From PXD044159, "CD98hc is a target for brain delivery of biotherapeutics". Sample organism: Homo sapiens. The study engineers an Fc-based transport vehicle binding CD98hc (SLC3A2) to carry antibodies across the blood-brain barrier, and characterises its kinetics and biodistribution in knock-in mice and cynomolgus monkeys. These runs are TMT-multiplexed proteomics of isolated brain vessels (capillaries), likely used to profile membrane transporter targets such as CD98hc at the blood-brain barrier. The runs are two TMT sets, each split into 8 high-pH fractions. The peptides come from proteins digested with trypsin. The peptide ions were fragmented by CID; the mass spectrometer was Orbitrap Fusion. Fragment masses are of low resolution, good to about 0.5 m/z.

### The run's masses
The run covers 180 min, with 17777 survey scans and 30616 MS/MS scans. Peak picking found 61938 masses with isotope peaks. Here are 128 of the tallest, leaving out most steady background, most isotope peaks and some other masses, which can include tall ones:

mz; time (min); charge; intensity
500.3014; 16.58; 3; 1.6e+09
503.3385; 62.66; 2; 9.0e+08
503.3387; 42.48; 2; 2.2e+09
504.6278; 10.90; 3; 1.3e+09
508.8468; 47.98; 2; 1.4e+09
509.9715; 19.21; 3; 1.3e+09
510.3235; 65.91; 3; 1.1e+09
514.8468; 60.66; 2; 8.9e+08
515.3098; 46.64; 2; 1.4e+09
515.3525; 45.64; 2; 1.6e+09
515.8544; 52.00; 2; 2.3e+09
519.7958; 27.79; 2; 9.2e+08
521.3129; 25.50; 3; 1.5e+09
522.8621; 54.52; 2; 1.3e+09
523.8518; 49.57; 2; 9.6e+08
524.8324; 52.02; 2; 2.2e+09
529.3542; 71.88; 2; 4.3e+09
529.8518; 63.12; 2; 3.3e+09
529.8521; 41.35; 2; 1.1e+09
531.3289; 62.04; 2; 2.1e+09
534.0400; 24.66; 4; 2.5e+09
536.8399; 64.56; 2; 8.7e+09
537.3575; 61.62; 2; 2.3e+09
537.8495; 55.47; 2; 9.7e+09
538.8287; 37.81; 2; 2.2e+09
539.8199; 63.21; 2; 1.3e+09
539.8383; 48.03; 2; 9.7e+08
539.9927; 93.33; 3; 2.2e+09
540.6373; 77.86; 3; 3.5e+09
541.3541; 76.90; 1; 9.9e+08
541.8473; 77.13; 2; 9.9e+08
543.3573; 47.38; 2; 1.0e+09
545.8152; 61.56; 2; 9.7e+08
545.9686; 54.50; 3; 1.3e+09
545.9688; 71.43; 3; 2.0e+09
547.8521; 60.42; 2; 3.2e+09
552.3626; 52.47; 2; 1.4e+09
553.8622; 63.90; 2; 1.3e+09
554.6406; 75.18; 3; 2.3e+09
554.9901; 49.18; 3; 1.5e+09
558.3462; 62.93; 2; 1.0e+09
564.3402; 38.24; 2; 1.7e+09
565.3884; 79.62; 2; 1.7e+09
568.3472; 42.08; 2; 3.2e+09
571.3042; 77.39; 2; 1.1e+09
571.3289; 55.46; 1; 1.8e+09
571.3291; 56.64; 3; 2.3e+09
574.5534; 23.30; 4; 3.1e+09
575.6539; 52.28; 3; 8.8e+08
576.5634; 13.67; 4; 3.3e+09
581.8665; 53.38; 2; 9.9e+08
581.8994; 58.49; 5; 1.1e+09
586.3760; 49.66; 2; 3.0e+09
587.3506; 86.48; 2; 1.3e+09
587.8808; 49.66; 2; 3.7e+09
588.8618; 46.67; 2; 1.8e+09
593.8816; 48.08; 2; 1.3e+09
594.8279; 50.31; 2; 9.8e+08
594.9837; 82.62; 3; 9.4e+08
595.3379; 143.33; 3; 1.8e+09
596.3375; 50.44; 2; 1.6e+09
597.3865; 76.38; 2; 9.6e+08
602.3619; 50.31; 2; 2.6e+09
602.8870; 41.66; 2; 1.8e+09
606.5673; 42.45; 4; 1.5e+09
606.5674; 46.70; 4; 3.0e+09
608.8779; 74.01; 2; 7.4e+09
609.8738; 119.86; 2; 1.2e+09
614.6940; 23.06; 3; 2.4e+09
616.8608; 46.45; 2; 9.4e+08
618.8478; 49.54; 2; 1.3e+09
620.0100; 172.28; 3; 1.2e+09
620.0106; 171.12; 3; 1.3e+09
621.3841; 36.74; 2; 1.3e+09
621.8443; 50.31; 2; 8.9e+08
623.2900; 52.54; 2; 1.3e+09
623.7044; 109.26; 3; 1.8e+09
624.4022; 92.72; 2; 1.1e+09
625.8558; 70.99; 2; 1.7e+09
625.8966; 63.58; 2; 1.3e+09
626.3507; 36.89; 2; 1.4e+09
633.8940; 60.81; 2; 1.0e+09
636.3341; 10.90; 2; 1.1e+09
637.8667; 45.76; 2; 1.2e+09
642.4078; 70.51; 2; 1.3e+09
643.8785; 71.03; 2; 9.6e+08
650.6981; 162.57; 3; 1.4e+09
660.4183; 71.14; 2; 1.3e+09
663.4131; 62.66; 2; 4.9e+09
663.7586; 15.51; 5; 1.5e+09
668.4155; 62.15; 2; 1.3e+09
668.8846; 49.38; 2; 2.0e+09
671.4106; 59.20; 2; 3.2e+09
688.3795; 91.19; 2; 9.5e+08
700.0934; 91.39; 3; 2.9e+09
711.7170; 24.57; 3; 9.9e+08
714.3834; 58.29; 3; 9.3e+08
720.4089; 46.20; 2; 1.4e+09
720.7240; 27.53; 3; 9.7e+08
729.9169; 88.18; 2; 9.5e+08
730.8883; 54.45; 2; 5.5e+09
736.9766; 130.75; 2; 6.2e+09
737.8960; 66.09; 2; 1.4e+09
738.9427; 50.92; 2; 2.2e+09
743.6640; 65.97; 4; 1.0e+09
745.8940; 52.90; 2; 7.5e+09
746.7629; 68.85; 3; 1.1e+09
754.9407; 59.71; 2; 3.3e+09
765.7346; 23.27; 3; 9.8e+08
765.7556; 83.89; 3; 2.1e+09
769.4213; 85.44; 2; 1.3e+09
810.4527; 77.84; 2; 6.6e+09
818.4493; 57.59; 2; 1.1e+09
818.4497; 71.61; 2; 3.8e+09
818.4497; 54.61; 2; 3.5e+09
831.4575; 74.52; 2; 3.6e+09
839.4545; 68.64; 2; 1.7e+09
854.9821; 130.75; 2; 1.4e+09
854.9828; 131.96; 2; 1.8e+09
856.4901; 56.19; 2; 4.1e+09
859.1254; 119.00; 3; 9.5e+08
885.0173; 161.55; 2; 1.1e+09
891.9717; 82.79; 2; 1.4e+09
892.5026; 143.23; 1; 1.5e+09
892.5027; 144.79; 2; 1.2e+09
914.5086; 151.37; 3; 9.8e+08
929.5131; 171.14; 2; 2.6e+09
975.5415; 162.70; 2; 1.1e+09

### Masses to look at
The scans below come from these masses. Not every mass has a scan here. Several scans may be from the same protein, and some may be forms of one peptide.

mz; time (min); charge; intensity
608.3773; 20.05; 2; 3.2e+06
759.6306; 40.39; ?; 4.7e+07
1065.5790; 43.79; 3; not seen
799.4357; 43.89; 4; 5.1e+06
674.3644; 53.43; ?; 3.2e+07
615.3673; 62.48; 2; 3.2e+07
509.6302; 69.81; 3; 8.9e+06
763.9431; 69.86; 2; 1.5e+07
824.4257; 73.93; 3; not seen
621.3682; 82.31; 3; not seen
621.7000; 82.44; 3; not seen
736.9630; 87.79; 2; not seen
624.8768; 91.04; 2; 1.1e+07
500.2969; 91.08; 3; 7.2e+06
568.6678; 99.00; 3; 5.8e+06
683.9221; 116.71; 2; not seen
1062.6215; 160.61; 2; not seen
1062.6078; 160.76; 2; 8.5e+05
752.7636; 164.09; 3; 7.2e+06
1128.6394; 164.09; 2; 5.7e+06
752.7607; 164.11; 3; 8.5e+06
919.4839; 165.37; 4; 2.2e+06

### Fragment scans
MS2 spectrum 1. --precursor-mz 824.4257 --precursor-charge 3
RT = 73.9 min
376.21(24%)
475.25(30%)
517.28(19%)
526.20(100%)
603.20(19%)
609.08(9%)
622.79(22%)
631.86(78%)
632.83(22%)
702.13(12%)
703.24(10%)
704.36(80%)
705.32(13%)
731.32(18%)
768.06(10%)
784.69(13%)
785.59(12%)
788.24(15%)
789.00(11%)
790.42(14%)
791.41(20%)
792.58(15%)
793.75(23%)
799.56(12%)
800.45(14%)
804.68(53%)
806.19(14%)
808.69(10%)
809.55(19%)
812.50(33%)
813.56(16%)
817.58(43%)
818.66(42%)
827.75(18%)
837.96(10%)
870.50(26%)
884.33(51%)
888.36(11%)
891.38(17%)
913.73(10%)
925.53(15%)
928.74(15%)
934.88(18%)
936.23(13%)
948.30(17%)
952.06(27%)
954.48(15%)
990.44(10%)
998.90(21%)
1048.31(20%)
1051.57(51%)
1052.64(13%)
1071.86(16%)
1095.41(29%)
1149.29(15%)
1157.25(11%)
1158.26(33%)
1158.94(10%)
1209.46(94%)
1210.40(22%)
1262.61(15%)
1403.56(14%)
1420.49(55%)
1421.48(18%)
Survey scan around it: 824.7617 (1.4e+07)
Labelled peaks: y1 376.21; y2 475.25; y4 704.36; y5 817.58; y6 954.48; y7 1051.57; y7^2 526.20; y9 1262.61; y9^2 631.86; y12^2 791.41; y16^2 1071.86; b3 603.20; b4 731.32; b5 891.38; b6 948.30; b7 1095.41; b8 1209.46; b10 1420.49; b12^2 827.75; b13^2 884.33; b15^2 998.90; b16^2 1048.31; y5-NH3 800.45; b14^2 or y14^2 934.88; y4+i 705.32; y7+i 1052.64; b8+i 1210.40; b10+i 1421.48
Match: [TMT6plex]-VC[Carbamidomethyl]NQC[Carbamidomethyl]GFNPNPHLTQVK[TMT6plex] (0.99)
Protein: Protein bassoon (BSN, Q9UPA5)

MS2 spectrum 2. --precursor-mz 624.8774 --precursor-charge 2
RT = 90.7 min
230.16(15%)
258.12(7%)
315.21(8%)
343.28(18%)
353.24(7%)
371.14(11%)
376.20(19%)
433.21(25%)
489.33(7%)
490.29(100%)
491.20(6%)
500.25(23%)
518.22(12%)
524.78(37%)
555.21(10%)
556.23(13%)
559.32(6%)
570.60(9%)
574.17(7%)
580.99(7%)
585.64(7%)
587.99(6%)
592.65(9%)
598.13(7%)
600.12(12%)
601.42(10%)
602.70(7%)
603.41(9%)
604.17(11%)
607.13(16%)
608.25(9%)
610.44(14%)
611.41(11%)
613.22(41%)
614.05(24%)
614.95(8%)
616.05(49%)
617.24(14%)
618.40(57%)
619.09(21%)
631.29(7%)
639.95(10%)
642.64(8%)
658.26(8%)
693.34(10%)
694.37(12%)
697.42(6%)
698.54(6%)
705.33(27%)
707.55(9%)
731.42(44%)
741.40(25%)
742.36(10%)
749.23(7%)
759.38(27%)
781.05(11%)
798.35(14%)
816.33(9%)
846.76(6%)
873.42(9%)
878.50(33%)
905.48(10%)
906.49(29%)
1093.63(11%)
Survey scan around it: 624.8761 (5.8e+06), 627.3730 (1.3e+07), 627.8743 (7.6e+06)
Labelled peaks: y1 376.20; y2 433.21; y3 490.29; y4 618.40; y5 731.42; y6 878.50; y8^2 524.78; b3 258.12; b4 371.14; b5 518.22; b6 631.29; b7 759.38; b8 816.33; b9 873.42; b4-H2O 353.24; b5-H2O 500.25; b7-H2O 741.40; b8-H2O 798.35; a3 230.16; a4 343.28; precursor-H2O^2 616.05; y3+i 491.20
Match: TVGLFLQGGK[TMT6plex] (0.99)
Protein: Glycerol-3-phosphate dehydrogenase, mitochondrial (GPD2, P43304)

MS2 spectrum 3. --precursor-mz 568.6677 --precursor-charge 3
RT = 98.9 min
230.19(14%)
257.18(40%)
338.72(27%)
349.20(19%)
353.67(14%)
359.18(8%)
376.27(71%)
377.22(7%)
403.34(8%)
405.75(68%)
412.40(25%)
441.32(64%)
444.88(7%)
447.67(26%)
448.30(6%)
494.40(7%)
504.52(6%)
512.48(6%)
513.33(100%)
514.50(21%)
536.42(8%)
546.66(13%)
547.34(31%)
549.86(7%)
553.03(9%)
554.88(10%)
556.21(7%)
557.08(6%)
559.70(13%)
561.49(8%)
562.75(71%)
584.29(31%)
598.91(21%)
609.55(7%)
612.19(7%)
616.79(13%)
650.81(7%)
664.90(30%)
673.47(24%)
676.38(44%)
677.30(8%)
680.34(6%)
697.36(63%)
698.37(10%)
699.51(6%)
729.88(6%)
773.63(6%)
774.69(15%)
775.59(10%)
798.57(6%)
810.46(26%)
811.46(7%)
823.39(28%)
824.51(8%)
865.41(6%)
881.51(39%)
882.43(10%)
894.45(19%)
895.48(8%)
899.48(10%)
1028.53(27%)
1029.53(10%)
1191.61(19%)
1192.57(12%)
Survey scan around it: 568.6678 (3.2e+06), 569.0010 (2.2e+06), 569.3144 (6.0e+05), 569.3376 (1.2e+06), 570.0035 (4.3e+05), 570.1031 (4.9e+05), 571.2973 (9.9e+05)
Labelled peaks: y1 376.27; y2 513.33; y2^2 257.18; y3 676.38; y3^2 338.72; y4 823.39; y4^2 412.40; y5 894.45; y5^2 447.67; y6^2 504.52; y9^2 673.47; b3 584.29; b4 697.36; b4^2 349.20; b5 810.46; b5^2 405.75; b6 881.51; b6^2 441.32; b7 1028.53; b8 1191.61; b9^2 664.90; b4-NH3 680.34; a3 556.21; precursor-H2O^3 562.75; y1+i 377.22; y2+i 514.50; y3+i 677.30; b4+i 698.37; b5+i 811.46; y4+i 824.51; b6+i 882.43; y5+i 895.48; b7+i 1029.53; b8+i 1192.57
Match: [TMT6plex]-EPQLIAFYHK[TMT6plex] (0.99)
Protein: Sodium/hydrogen exchanger 1 (SLC9A1, P19634)

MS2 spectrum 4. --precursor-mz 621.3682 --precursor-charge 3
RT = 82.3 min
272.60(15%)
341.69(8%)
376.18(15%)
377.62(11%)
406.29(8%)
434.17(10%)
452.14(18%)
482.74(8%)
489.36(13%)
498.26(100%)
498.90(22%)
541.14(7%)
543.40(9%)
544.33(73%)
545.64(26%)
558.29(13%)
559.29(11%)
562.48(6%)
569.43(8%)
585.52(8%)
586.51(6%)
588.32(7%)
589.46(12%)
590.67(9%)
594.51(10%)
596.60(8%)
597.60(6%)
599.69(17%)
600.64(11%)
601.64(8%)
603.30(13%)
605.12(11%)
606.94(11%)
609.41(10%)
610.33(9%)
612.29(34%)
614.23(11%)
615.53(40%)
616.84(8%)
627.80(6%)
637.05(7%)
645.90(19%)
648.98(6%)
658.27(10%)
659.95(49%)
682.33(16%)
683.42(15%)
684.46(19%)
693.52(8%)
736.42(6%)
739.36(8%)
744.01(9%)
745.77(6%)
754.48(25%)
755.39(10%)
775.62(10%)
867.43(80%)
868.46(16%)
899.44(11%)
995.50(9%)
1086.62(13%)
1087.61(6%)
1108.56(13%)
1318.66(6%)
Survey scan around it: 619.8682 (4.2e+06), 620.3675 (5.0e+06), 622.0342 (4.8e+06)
Labelled peaks: y1 376.18; y3 544.33; y3^2 272.60; y5 754.48; y6^2 406.29; y8 995.50; y8^2 498.26; y9^2 562.48; b4 569.43; b5 682.33; b5^2 341.69; b6 739.36; b7 867.43; b7^2 434.17; b8^2 482.74; b10 1108.56; b11^2 603.30; b12 1318.66; b12^2 659.95; b14^2 744.01; y5-H2O 736.42; y8-H2O^2 489.36; b11-H2O^2 594.51; precursor-H2O^3 615.53; y5+i 755.39; b7+i 868.46
Match: [TMT6plex]-GPQGLGQPSGPLPAK[TMT6plex] (0.99)
Protein: Protein bassoon (BSN, Q9UPA5)

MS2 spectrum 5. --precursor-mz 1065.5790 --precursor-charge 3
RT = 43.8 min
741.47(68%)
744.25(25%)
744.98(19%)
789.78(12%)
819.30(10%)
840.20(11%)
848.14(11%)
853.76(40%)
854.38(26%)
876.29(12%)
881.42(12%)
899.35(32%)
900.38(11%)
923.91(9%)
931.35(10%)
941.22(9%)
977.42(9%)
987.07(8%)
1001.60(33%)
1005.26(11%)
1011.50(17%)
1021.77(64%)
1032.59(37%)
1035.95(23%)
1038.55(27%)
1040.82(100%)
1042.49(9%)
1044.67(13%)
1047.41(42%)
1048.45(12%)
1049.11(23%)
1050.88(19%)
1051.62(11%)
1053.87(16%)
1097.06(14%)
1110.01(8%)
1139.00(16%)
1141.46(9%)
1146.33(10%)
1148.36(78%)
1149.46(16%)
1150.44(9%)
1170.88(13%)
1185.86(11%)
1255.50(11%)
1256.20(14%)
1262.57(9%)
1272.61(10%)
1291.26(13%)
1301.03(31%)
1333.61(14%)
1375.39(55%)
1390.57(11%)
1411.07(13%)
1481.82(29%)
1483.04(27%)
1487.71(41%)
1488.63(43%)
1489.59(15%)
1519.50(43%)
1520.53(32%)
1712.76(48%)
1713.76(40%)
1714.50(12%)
Labelled peaks: y8 819.30; y9 876.29; y10 977.42; y14 1333.61; y15 1390.57; y16 1487.71; y16^2 744.25; y18 1712.76; y19^2 1035.95; y22^2 1148.36; y24^2 1255.50; y25^2 1291.26; y27^2 1375.39; y28^2 1411.07; b8 899.35; b12 1481.82; b12^2 741.47; b16^2 931.35; b24^2 1301.03; b8-H2O 881.42; b8+i 900.38; y16+i 1488.63; y18+i 1713.76
Match: [TMT6plex]-GSAPAASQPAGK[TMT6plex]PQPGPSTATGPQPAGPPR picked at isotope +1 (0.95)
Protein: Protein bassoon (BSN, Q9UPA5)

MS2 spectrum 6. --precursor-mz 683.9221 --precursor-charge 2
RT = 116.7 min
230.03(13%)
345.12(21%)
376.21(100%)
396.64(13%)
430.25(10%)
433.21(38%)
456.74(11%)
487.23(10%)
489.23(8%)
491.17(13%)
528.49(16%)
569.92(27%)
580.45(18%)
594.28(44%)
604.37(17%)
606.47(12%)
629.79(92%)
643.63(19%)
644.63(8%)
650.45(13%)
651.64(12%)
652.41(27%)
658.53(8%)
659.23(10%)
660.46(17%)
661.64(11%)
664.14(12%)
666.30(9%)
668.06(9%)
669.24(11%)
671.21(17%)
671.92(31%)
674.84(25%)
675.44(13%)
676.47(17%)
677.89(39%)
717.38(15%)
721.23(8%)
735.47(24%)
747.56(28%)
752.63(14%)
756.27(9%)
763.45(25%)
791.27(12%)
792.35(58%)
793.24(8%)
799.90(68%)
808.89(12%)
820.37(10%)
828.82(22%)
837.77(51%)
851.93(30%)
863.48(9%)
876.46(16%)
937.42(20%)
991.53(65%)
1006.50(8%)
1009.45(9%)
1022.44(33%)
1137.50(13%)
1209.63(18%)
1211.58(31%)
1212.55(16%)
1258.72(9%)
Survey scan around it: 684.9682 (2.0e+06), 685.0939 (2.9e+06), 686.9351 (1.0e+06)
Labelled peaks: y1 376.21; y2 491.17; y3 604.37; y4 717.38; y6 937.42; b2 430.25; b3 487.23; b4 650.45; b5 763.45; b6 876.46; b7 991.53; y5-NH3 863.48; precursor-H2O^2 674.84
Match: [TMT6plex]-SLGYLLDK[TMT6plex] (0.99)
Protein: Sodium/hydrogen exchanger 1 (SLC9A1, P19634)

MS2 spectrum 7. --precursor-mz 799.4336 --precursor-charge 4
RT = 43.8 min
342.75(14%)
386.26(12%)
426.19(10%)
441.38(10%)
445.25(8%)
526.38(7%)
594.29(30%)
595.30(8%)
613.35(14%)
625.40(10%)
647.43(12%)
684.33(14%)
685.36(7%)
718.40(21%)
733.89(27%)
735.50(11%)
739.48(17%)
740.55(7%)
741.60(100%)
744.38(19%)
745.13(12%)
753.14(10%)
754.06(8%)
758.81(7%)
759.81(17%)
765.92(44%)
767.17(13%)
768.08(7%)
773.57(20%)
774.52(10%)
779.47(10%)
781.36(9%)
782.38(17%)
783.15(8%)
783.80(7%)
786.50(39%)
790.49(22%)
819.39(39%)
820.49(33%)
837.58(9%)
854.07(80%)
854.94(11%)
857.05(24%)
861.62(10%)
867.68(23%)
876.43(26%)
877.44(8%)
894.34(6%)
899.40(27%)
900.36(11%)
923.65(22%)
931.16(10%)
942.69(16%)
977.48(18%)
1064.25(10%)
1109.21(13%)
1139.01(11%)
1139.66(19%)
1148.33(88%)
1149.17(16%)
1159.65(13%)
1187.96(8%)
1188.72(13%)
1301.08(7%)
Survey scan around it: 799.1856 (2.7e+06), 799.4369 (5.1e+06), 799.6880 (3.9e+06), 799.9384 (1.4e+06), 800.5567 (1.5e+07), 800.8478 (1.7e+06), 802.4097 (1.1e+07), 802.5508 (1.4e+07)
Labelled peaks: y4 426.19; y6 594.29; y8 819.39; y9 876.43; y10 977.48; y16^2 744.38; y18^2 857.05; y20^2 1064.25; y22^2 1148.33; y22^3 765.92; y24^3 837.58; b3 445.25; b5 613.35; b6 684.33; b8 899.40; b12^2 741.60; b14^2 854.07; b16^2 931.16; b20^2 1109.21; b21^2 1159.65; b22^2 1187.96; b24^2 1301.08; y16-H2O^2 735.50; b6+i 685.36; y9+i 877.44; b8+i 900.36
Match: [TMT6plex]-GSAPAASQPAGK[TMT6plex]PQPGPSTATGPQPAGPPR picked at isotope +1 (0.99)
Protein: Protein bassoon (BSN, Q9UPA5)

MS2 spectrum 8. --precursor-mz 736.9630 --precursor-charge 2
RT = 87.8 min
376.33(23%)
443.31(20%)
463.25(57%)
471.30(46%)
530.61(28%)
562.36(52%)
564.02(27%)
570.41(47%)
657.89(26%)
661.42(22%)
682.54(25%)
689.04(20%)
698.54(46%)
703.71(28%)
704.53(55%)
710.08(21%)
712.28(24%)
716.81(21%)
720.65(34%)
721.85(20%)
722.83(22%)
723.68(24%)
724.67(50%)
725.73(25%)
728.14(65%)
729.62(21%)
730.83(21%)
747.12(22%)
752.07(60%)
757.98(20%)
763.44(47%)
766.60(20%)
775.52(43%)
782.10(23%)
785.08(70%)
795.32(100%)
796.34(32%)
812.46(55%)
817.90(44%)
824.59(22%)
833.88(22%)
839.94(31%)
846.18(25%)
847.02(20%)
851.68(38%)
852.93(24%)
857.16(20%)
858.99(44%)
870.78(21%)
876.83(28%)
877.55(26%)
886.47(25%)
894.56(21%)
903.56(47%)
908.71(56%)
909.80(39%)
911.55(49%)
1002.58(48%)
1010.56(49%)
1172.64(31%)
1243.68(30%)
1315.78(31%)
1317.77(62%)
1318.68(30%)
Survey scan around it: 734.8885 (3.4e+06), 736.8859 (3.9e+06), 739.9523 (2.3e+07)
Labelled peaks: y1 376.33; y2 463.25; y3 562.36; y4 661.42; y5 775.52; y6 903.56; y7 1002.58; y9 1172.64; b3 471.30; b4 570.41; b5 698.54; b6 812.46; b7 911.55; b8 1010.56; y6-NH3 886.47; b7-NH3 894.56; a3 443.31; precursor-H2O^2 728.14
Match: [TMT6plex]-AGLVQNVVSK[TMT6plex] (0.99)
Protein: Solute carrier family 22 member 23 (SLC22A23, A1A5C7)

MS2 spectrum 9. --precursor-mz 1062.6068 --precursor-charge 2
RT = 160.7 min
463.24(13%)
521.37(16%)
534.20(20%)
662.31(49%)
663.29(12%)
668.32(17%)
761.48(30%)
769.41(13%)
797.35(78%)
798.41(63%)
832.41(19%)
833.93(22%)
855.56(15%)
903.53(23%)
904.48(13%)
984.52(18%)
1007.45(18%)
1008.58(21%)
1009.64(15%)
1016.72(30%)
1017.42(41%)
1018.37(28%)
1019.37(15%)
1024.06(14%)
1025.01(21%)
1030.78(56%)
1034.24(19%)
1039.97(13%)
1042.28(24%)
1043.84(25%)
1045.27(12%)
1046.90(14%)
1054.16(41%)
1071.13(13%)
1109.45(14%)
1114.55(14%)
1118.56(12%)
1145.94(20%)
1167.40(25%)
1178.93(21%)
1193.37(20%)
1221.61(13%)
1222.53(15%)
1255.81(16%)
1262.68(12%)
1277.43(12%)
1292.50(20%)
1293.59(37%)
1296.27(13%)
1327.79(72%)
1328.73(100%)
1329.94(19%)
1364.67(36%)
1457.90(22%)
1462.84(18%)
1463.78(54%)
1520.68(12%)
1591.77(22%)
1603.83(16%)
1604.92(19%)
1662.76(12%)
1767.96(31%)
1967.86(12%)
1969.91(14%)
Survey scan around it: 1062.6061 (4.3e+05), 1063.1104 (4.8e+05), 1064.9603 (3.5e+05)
Labelled peaks: y2 463.24; y3 534.20; y5 662.31; y6 761.48; y7 832.41; y8 903.53; y9 1016.72; y12 1327.79; y14 1603.83; b2 521.37; b3 668.32; b4 797.35; b6 1007.45; b8 1221.61; b11 1462.84; a4 769.41; y5+i 663.29; y8+i 904.48; y14+i 1604.92
Match: [TMT6plex]-QYFEPLTLAAVGAASK[TMT6plex] (0.99)
Protein: Talin-1 (TLN1, Q9Y490)

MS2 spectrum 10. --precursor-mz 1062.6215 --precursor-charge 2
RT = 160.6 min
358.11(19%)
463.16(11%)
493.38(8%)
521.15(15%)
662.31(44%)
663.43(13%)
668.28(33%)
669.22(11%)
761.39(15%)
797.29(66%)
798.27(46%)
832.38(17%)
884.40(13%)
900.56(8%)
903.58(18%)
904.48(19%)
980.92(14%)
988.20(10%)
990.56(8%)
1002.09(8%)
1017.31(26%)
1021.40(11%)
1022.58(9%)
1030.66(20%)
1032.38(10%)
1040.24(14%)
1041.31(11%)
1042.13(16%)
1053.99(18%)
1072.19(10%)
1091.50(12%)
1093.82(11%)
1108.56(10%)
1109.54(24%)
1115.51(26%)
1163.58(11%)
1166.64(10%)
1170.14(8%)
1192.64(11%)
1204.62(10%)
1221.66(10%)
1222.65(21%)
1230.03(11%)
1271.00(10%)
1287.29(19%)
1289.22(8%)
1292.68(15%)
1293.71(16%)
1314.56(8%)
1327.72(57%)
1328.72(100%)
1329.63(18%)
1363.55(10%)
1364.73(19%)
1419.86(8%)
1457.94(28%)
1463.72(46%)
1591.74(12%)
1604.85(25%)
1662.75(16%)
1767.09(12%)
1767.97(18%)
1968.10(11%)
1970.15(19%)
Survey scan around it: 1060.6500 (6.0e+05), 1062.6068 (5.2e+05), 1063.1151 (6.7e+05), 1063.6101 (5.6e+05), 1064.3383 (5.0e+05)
The same precursor as scan 9 and at about the same time. Recurring here: scan 9's b4, b8, y2, y5, y6, y7, y8 and y12.
Labelled peaks: y2 463.16; y5 662.31; y6 761.39; y7 832.38; y8 903.58; y12 1327.72; y15^2 884.40; b1 358.11; b2 521.15; b3 668.28; b4 797.29; b7 1108.56; b8 1221.66; b9 1292.68; b10 1363.55; b6-NH3 990.56; b7-NH3 1091.50; b8-NH3 1204.62; a2 493.38; y5+i 663.43; b3+i 669.22
Match: [TMT6plex]-QYFEPLTLAAVGAASK[TMT6plex] (0.90)
Protein: Talin-1 (TLN1, Q9Y490)

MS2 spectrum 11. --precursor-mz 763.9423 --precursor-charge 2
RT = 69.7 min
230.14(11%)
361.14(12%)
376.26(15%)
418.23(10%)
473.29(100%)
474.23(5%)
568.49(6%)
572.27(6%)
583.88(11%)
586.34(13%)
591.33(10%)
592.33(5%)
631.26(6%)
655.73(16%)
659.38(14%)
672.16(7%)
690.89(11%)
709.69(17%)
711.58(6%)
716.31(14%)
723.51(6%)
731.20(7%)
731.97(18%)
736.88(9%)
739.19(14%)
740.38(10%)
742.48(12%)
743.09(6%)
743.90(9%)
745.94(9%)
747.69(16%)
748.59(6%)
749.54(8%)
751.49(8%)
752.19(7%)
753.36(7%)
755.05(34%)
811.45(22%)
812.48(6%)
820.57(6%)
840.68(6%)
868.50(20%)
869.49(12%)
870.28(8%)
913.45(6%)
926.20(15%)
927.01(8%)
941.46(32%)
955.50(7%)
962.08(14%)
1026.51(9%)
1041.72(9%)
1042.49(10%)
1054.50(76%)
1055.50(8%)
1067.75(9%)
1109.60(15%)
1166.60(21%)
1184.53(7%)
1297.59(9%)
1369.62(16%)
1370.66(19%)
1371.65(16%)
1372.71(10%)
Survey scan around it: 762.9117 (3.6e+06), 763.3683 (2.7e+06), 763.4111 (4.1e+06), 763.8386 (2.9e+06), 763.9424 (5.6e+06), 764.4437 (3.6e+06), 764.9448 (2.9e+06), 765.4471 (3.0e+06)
Labelled peaks: y1 376.26; y2 473.29; y3 586.34; y6 811.45; y7 868.50; y8 955.50; y10 1109.60; y11 1166.60; y11^2 583.88; b1 361.14; b2 418.23; b4 572.27; b5 659.38; b6 716.31; b9 941.46; b10 1054.50; y3-H2O 568.49; a5 631.26; a9 913.45; a10 1026.51; precursor-H2O^2 755.05; y2+i 474.23; y6+i 812.48; y7+i 869.49; b10+i 1055.50
Match: [TMT6plex]-MGPGSGPGALPK[TMT6plex] (0.99)
Protein: Protein bassoon (BSN, Q9UPA5)

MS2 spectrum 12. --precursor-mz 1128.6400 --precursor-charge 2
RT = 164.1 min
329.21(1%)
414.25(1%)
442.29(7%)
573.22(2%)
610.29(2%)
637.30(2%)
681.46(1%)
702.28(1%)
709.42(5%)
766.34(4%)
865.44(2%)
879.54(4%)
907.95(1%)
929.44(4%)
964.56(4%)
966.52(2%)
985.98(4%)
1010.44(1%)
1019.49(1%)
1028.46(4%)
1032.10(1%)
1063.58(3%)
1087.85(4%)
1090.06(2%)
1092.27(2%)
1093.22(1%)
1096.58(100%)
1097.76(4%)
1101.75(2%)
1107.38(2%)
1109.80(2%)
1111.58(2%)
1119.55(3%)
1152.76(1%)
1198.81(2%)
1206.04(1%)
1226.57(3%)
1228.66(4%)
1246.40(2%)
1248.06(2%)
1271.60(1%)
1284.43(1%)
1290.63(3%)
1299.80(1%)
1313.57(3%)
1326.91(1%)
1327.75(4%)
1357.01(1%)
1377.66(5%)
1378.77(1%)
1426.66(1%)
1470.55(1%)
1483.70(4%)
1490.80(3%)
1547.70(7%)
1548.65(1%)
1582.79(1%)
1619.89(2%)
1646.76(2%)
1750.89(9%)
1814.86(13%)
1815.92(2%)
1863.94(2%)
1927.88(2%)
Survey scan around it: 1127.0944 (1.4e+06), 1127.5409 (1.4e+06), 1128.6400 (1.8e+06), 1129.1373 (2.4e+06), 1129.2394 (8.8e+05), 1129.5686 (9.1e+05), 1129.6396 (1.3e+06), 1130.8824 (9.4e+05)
Labelled peaks: y3 637.30; y4 766.34; y5 929.44; y6 1028.46; y8 1290.63; y9 1377.66; y11 1547.70; y12 1646.76; y14 1814.86; y15 1927.88; y15^2 964.56; b1 329.21; b2 442.29; b4 610.29; b5 709.42; b7 879.54; b8 966.52; b10 1228.66; b11 1327.75; b13 1619.89; b9-H2O 1111.58; b15-NH3 1863.94; a2 414.25; precursor-H2O^2 1119.55; y9+i 1378.77; y11+i 1548.65; y14+i 1815.92
Match: [TMT6plex]-VLPAVGISYVVYENM[Oxidation]K[TMT6plex] (0.99)
Protein: Mitochondrial adenyl nucleotide antiporter SLC25A24 (SLC25A24, Q6NUK1)

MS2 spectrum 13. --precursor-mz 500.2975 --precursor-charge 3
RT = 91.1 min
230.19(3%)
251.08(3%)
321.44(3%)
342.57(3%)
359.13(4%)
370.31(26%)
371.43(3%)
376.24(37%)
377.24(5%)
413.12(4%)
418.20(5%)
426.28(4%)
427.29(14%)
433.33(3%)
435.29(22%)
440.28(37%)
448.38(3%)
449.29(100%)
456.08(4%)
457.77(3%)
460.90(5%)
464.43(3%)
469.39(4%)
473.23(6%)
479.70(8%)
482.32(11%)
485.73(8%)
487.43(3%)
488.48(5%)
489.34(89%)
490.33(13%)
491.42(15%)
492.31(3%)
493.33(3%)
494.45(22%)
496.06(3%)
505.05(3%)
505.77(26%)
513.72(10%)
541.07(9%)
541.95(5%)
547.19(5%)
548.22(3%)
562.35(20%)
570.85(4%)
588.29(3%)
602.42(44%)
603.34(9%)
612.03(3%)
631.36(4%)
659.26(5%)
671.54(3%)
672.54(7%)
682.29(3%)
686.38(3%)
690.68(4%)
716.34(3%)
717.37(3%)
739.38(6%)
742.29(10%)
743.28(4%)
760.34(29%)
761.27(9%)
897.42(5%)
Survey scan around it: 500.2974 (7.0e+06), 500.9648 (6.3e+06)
Labelled peaks: y1 376.24; y2 489.34; y3 602.42; y4 739.38; y4^2 370.31; y6^2 513.72; y7^2 570.85; b2 473.23; b3 659.26; b4 760.34; b5 897.42; b5^2 449.29; b6^2 505.77; b4-H2O 742.29; b5-H2O^2 440.28; a3 631.36; precursor-H2O^3 494.45; y1+i 377.24; y2+i 490.33; y3+i 603.34; b4-H2O+i 743.28; b4+i 761.27
Match: [TMT6plex]-ENWTHLLK[TMT6plex] (0.99)
Protein: Endoplasmic reticulum aminopeptidase 2 (ERAP2, Q6P179)

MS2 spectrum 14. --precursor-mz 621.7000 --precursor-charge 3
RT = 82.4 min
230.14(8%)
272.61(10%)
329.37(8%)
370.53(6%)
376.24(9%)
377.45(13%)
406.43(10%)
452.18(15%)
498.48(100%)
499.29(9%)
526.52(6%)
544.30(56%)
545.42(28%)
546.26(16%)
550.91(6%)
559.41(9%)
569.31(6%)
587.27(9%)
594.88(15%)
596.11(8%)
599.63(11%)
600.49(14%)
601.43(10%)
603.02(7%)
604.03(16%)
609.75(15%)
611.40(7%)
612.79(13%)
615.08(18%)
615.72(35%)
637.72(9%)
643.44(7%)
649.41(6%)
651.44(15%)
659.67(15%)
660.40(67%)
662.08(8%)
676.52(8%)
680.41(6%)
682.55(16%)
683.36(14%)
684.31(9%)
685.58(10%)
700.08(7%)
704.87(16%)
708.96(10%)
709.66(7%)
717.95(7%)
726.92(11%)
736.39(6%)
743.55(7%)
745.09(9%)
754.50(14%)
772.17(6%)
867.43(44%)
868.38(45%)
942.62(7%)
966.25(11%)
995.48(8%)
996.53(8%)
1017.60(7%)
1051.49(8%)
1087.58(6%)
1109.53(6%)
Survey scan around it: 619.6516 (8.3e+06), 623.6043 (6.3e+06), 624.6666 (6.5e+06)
Labelled peaks: y1 376.24; y3 544.30; y3^2 272.61; y4^2 329.37; y5 754.50; y6^2 406.43; y8 995.48; y8^2 498.48; b4 569.31; b5 682.55; b7 867.43; b9 1051.49; y5-H2O 736.39; precursor-H2O^3 615.72
Match: [TMT6plex]-GPQGLGQPSGPLPAK[TMT6plex] picked at isotope +1 (0.50); or [TMT6plex]-GPQGLGQ[Deamidated]PSGPLPAK[TMT6plex] (0.30); or [TMT6plex]-GPQ[Deamidated]GLGQPSGPLPAK[TMT6plex] (0.05)
Protein: Protein bassoon (BSN, Q9UPA5)

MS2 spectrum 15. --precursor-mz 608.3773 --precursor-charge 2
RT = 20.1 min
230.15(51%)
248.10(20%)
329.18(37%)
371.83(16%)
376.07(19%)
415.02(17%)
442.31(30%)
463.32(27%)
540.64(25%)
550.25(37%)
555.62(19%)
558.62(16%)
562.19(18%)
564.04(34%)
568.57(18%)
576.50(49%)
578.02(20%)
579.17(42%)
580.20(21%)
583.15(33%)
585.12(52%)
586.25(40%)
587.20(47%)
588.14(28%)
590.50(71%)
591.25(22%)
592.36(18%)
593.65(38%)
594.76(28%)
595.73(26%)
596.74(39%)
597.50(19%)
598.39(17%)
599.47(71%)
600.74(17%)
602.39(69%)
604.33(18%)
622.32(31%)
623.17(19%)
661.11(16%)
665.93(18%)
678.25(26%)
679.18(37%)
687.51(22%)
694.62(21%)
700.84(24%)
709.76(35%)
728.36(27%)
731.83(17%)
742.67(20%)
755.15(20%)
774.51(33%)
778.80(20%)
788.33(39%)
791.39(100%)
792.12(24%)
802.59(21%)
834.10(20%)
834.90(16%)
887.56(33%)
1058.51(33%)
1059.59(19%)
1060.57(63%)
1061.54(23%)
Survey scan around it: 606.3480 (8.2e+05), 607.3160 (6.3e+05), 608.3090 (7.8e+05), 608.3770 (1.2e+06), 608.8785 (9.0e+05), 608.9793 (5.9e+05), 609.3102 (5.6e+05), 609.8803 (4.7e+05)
Labelled peaks: y1 376.07; y2 463.32; y3 550.25; y4 687.51; y5 774.51; y6 887.56; b1 329.18; b2 442.31; precursor-H2O^2 599.47
Match: [TMT6plex]-VLSHSSK[TMT6plex] (0.90)
Protein: 2-hydroxyacyl-CoA lyase 2 (ILVBL, A1L0T0)

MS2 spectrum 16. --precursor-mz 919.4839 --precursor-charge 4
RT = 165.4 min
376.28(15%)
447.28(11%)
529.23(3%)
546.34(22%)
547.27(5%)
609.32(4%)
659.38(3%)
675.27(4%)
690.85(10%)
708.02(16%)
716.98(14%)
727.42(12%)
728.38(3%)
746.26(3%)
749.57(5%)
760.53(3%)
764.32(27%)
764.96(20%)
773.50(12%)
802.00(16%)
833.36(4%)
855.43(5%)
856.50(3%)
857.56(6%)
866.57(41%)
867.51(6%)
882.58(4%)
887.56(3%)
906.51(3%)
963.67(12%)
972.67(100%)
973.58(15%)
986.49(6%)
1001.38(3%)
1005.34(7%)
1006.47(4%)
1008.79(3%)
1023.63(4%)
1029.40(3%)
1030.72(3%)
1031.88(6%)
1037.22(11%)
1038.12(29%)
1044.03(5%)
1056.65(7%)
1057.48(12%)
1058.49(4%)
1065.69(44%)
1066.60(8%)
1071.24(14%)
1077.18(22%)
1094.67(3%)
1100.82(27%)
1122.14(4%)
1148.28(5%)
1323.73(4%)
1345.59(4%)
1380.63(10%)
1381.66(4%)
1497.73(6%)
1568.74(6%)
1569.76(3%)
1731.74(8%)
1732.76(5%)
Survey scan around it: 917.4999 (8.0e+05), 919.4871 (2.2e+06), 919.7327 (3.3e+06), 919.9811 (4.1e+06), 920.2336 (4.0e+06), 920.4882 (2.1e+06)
Labelled peaks: y1 376.28; y2 447.28; y3 546.34; y4 659.38; y5 760.53; y13^2 764.96; y17^2 972.67; y18^2 1037.22; y19^2 1065.69; y20^2 1122.14; b5 727.42; b6 855.43; b7 986.49; b8 1057.48; b10 1345.59; b11^2 716.98; b12^2 773.50; b13^2 802.00; b14 1731.74; b14^2 866.57; b17^2 1023.63; y17-H2O^2 963.67; y19-H2O^2 1056.65; y3+i 547.27; b5+i 728.38; b6+i 856.50; b8+i 1058.49; b14+i 1732.76
Match: [TMT6plex]-ANQAIQMAC[Carbamidomethyl]QSLGEPGC[Carbamidomethyl]TQAQVLSAATIVAK[TMT6plex] (0.99)
Protein: Talin-1 (TLN1, Q9Y490)

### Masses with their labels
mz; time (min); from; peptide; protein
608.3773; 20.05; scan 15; [TMT6plex]-VLSHSSK[TMT6plex]; ILVBL
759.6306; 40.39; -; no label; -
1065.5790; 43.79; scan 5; [TMT6plex]-GSAPAASQPAGK[TMT6plex]PQPGPSTATGPQPAGPPR picked at isotope +1; BSN
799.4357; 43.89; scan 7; [TMT6plex]-GSAPAASQPAGK[TMT6plex]PQPGPSTATGPQPAGPPR picked at isotope +1; BSN
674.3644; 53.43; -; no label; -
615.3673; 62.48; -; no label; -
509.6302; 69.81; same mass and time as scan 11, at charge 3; [TMT6plex]-MGPGSGPGALPK[TMT6plex]; BSN
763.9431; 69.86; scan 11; [TMT6plex]-MGPGSGPGALPK[TMT6plex]; BSN
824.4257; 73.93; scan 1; [TMT6plex]-VC[Carbamidomethyl]NQC[Carbamidomethyl]GFNPNPHLTQVK[TMT6plex]; BSN
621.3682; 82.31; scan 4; [TMT6plex]-GPQGLGQPSGPLPAK[TMT6plex]; BSN
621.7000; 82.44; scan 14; [TMT6plex]-GPQGLGQPSGPLPAK[TMT6plex] picked at isotope +1 (modification uncertain); BSN
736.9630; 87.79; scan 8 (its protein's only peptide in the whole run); [TMT6plex]-AGLVQNVVSK[TMT6plex]; SLC22A23 (rests on one peptide)
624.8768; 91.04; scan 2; TVGLFLQGGK[TMT6plex]; GPD2
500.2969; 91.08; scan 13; [TMT6plex]-ENWTHLLK[TMT6plex]; ERAP2
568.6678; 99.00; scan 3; [TMT6plex]-EPQLIAFYHK[TMT6plex]; SLC9A1
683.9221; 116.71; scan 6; [TMT6plex]-SLGYLLDK[TMT6plex]; SLC9A1
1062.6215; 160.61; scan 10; [TMT6plex]-QYFEPLTLAAVGAASK[TMT6plex]; TLN1
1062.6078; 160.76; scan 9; [TMT6plex]-QYFEPLTLAAVGAASK[TMT6plex]; TLN1
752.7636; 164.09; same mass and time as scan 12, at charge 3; [TMT6plex]-VLPAVGISYVVYENM[Oxidation]K[TMT6plex]; SLC25A24
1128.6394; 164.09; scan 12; [TMT6plex]-VLPAVGISYVVYENM[Oxidation]K[TMT6plex]; SLC25A24
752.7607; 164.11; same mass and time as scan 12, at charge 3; [TMT6plex]-VLPAVGISYVVYENM[Oxidation]K[TMT6plex]; SLC25A24
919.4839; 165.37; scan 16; [TMT6plex]-ANQAIQMAC[Carbamidomethyl]QSLGEPGC[Carbamidomethyl]TQAQVLSAATIVAK[TMT6plex]; TLN1

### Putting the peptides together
- Scans 1, 4, 5, 7, 11 and 14: 4 peptides of Protein bassoon (BSN, Q9UPA5). These scans cover residues 197-213, 420-431, 557-571 and 3809-3838 of its 3926 residues.
- Scans 3 and 6: 2 peptides of Sodium/hydrogen exchanger 1 (SLC9A1, P19634). These scans cover residues 464-471 and 570-579 of its 815 residues.
- Scans 9, 10 and 16: 2 peptides of Talin-1 (TLN1, Q9Y490). These scans cover residues 1470-1500 and 1736-1751 of its 2541 residues.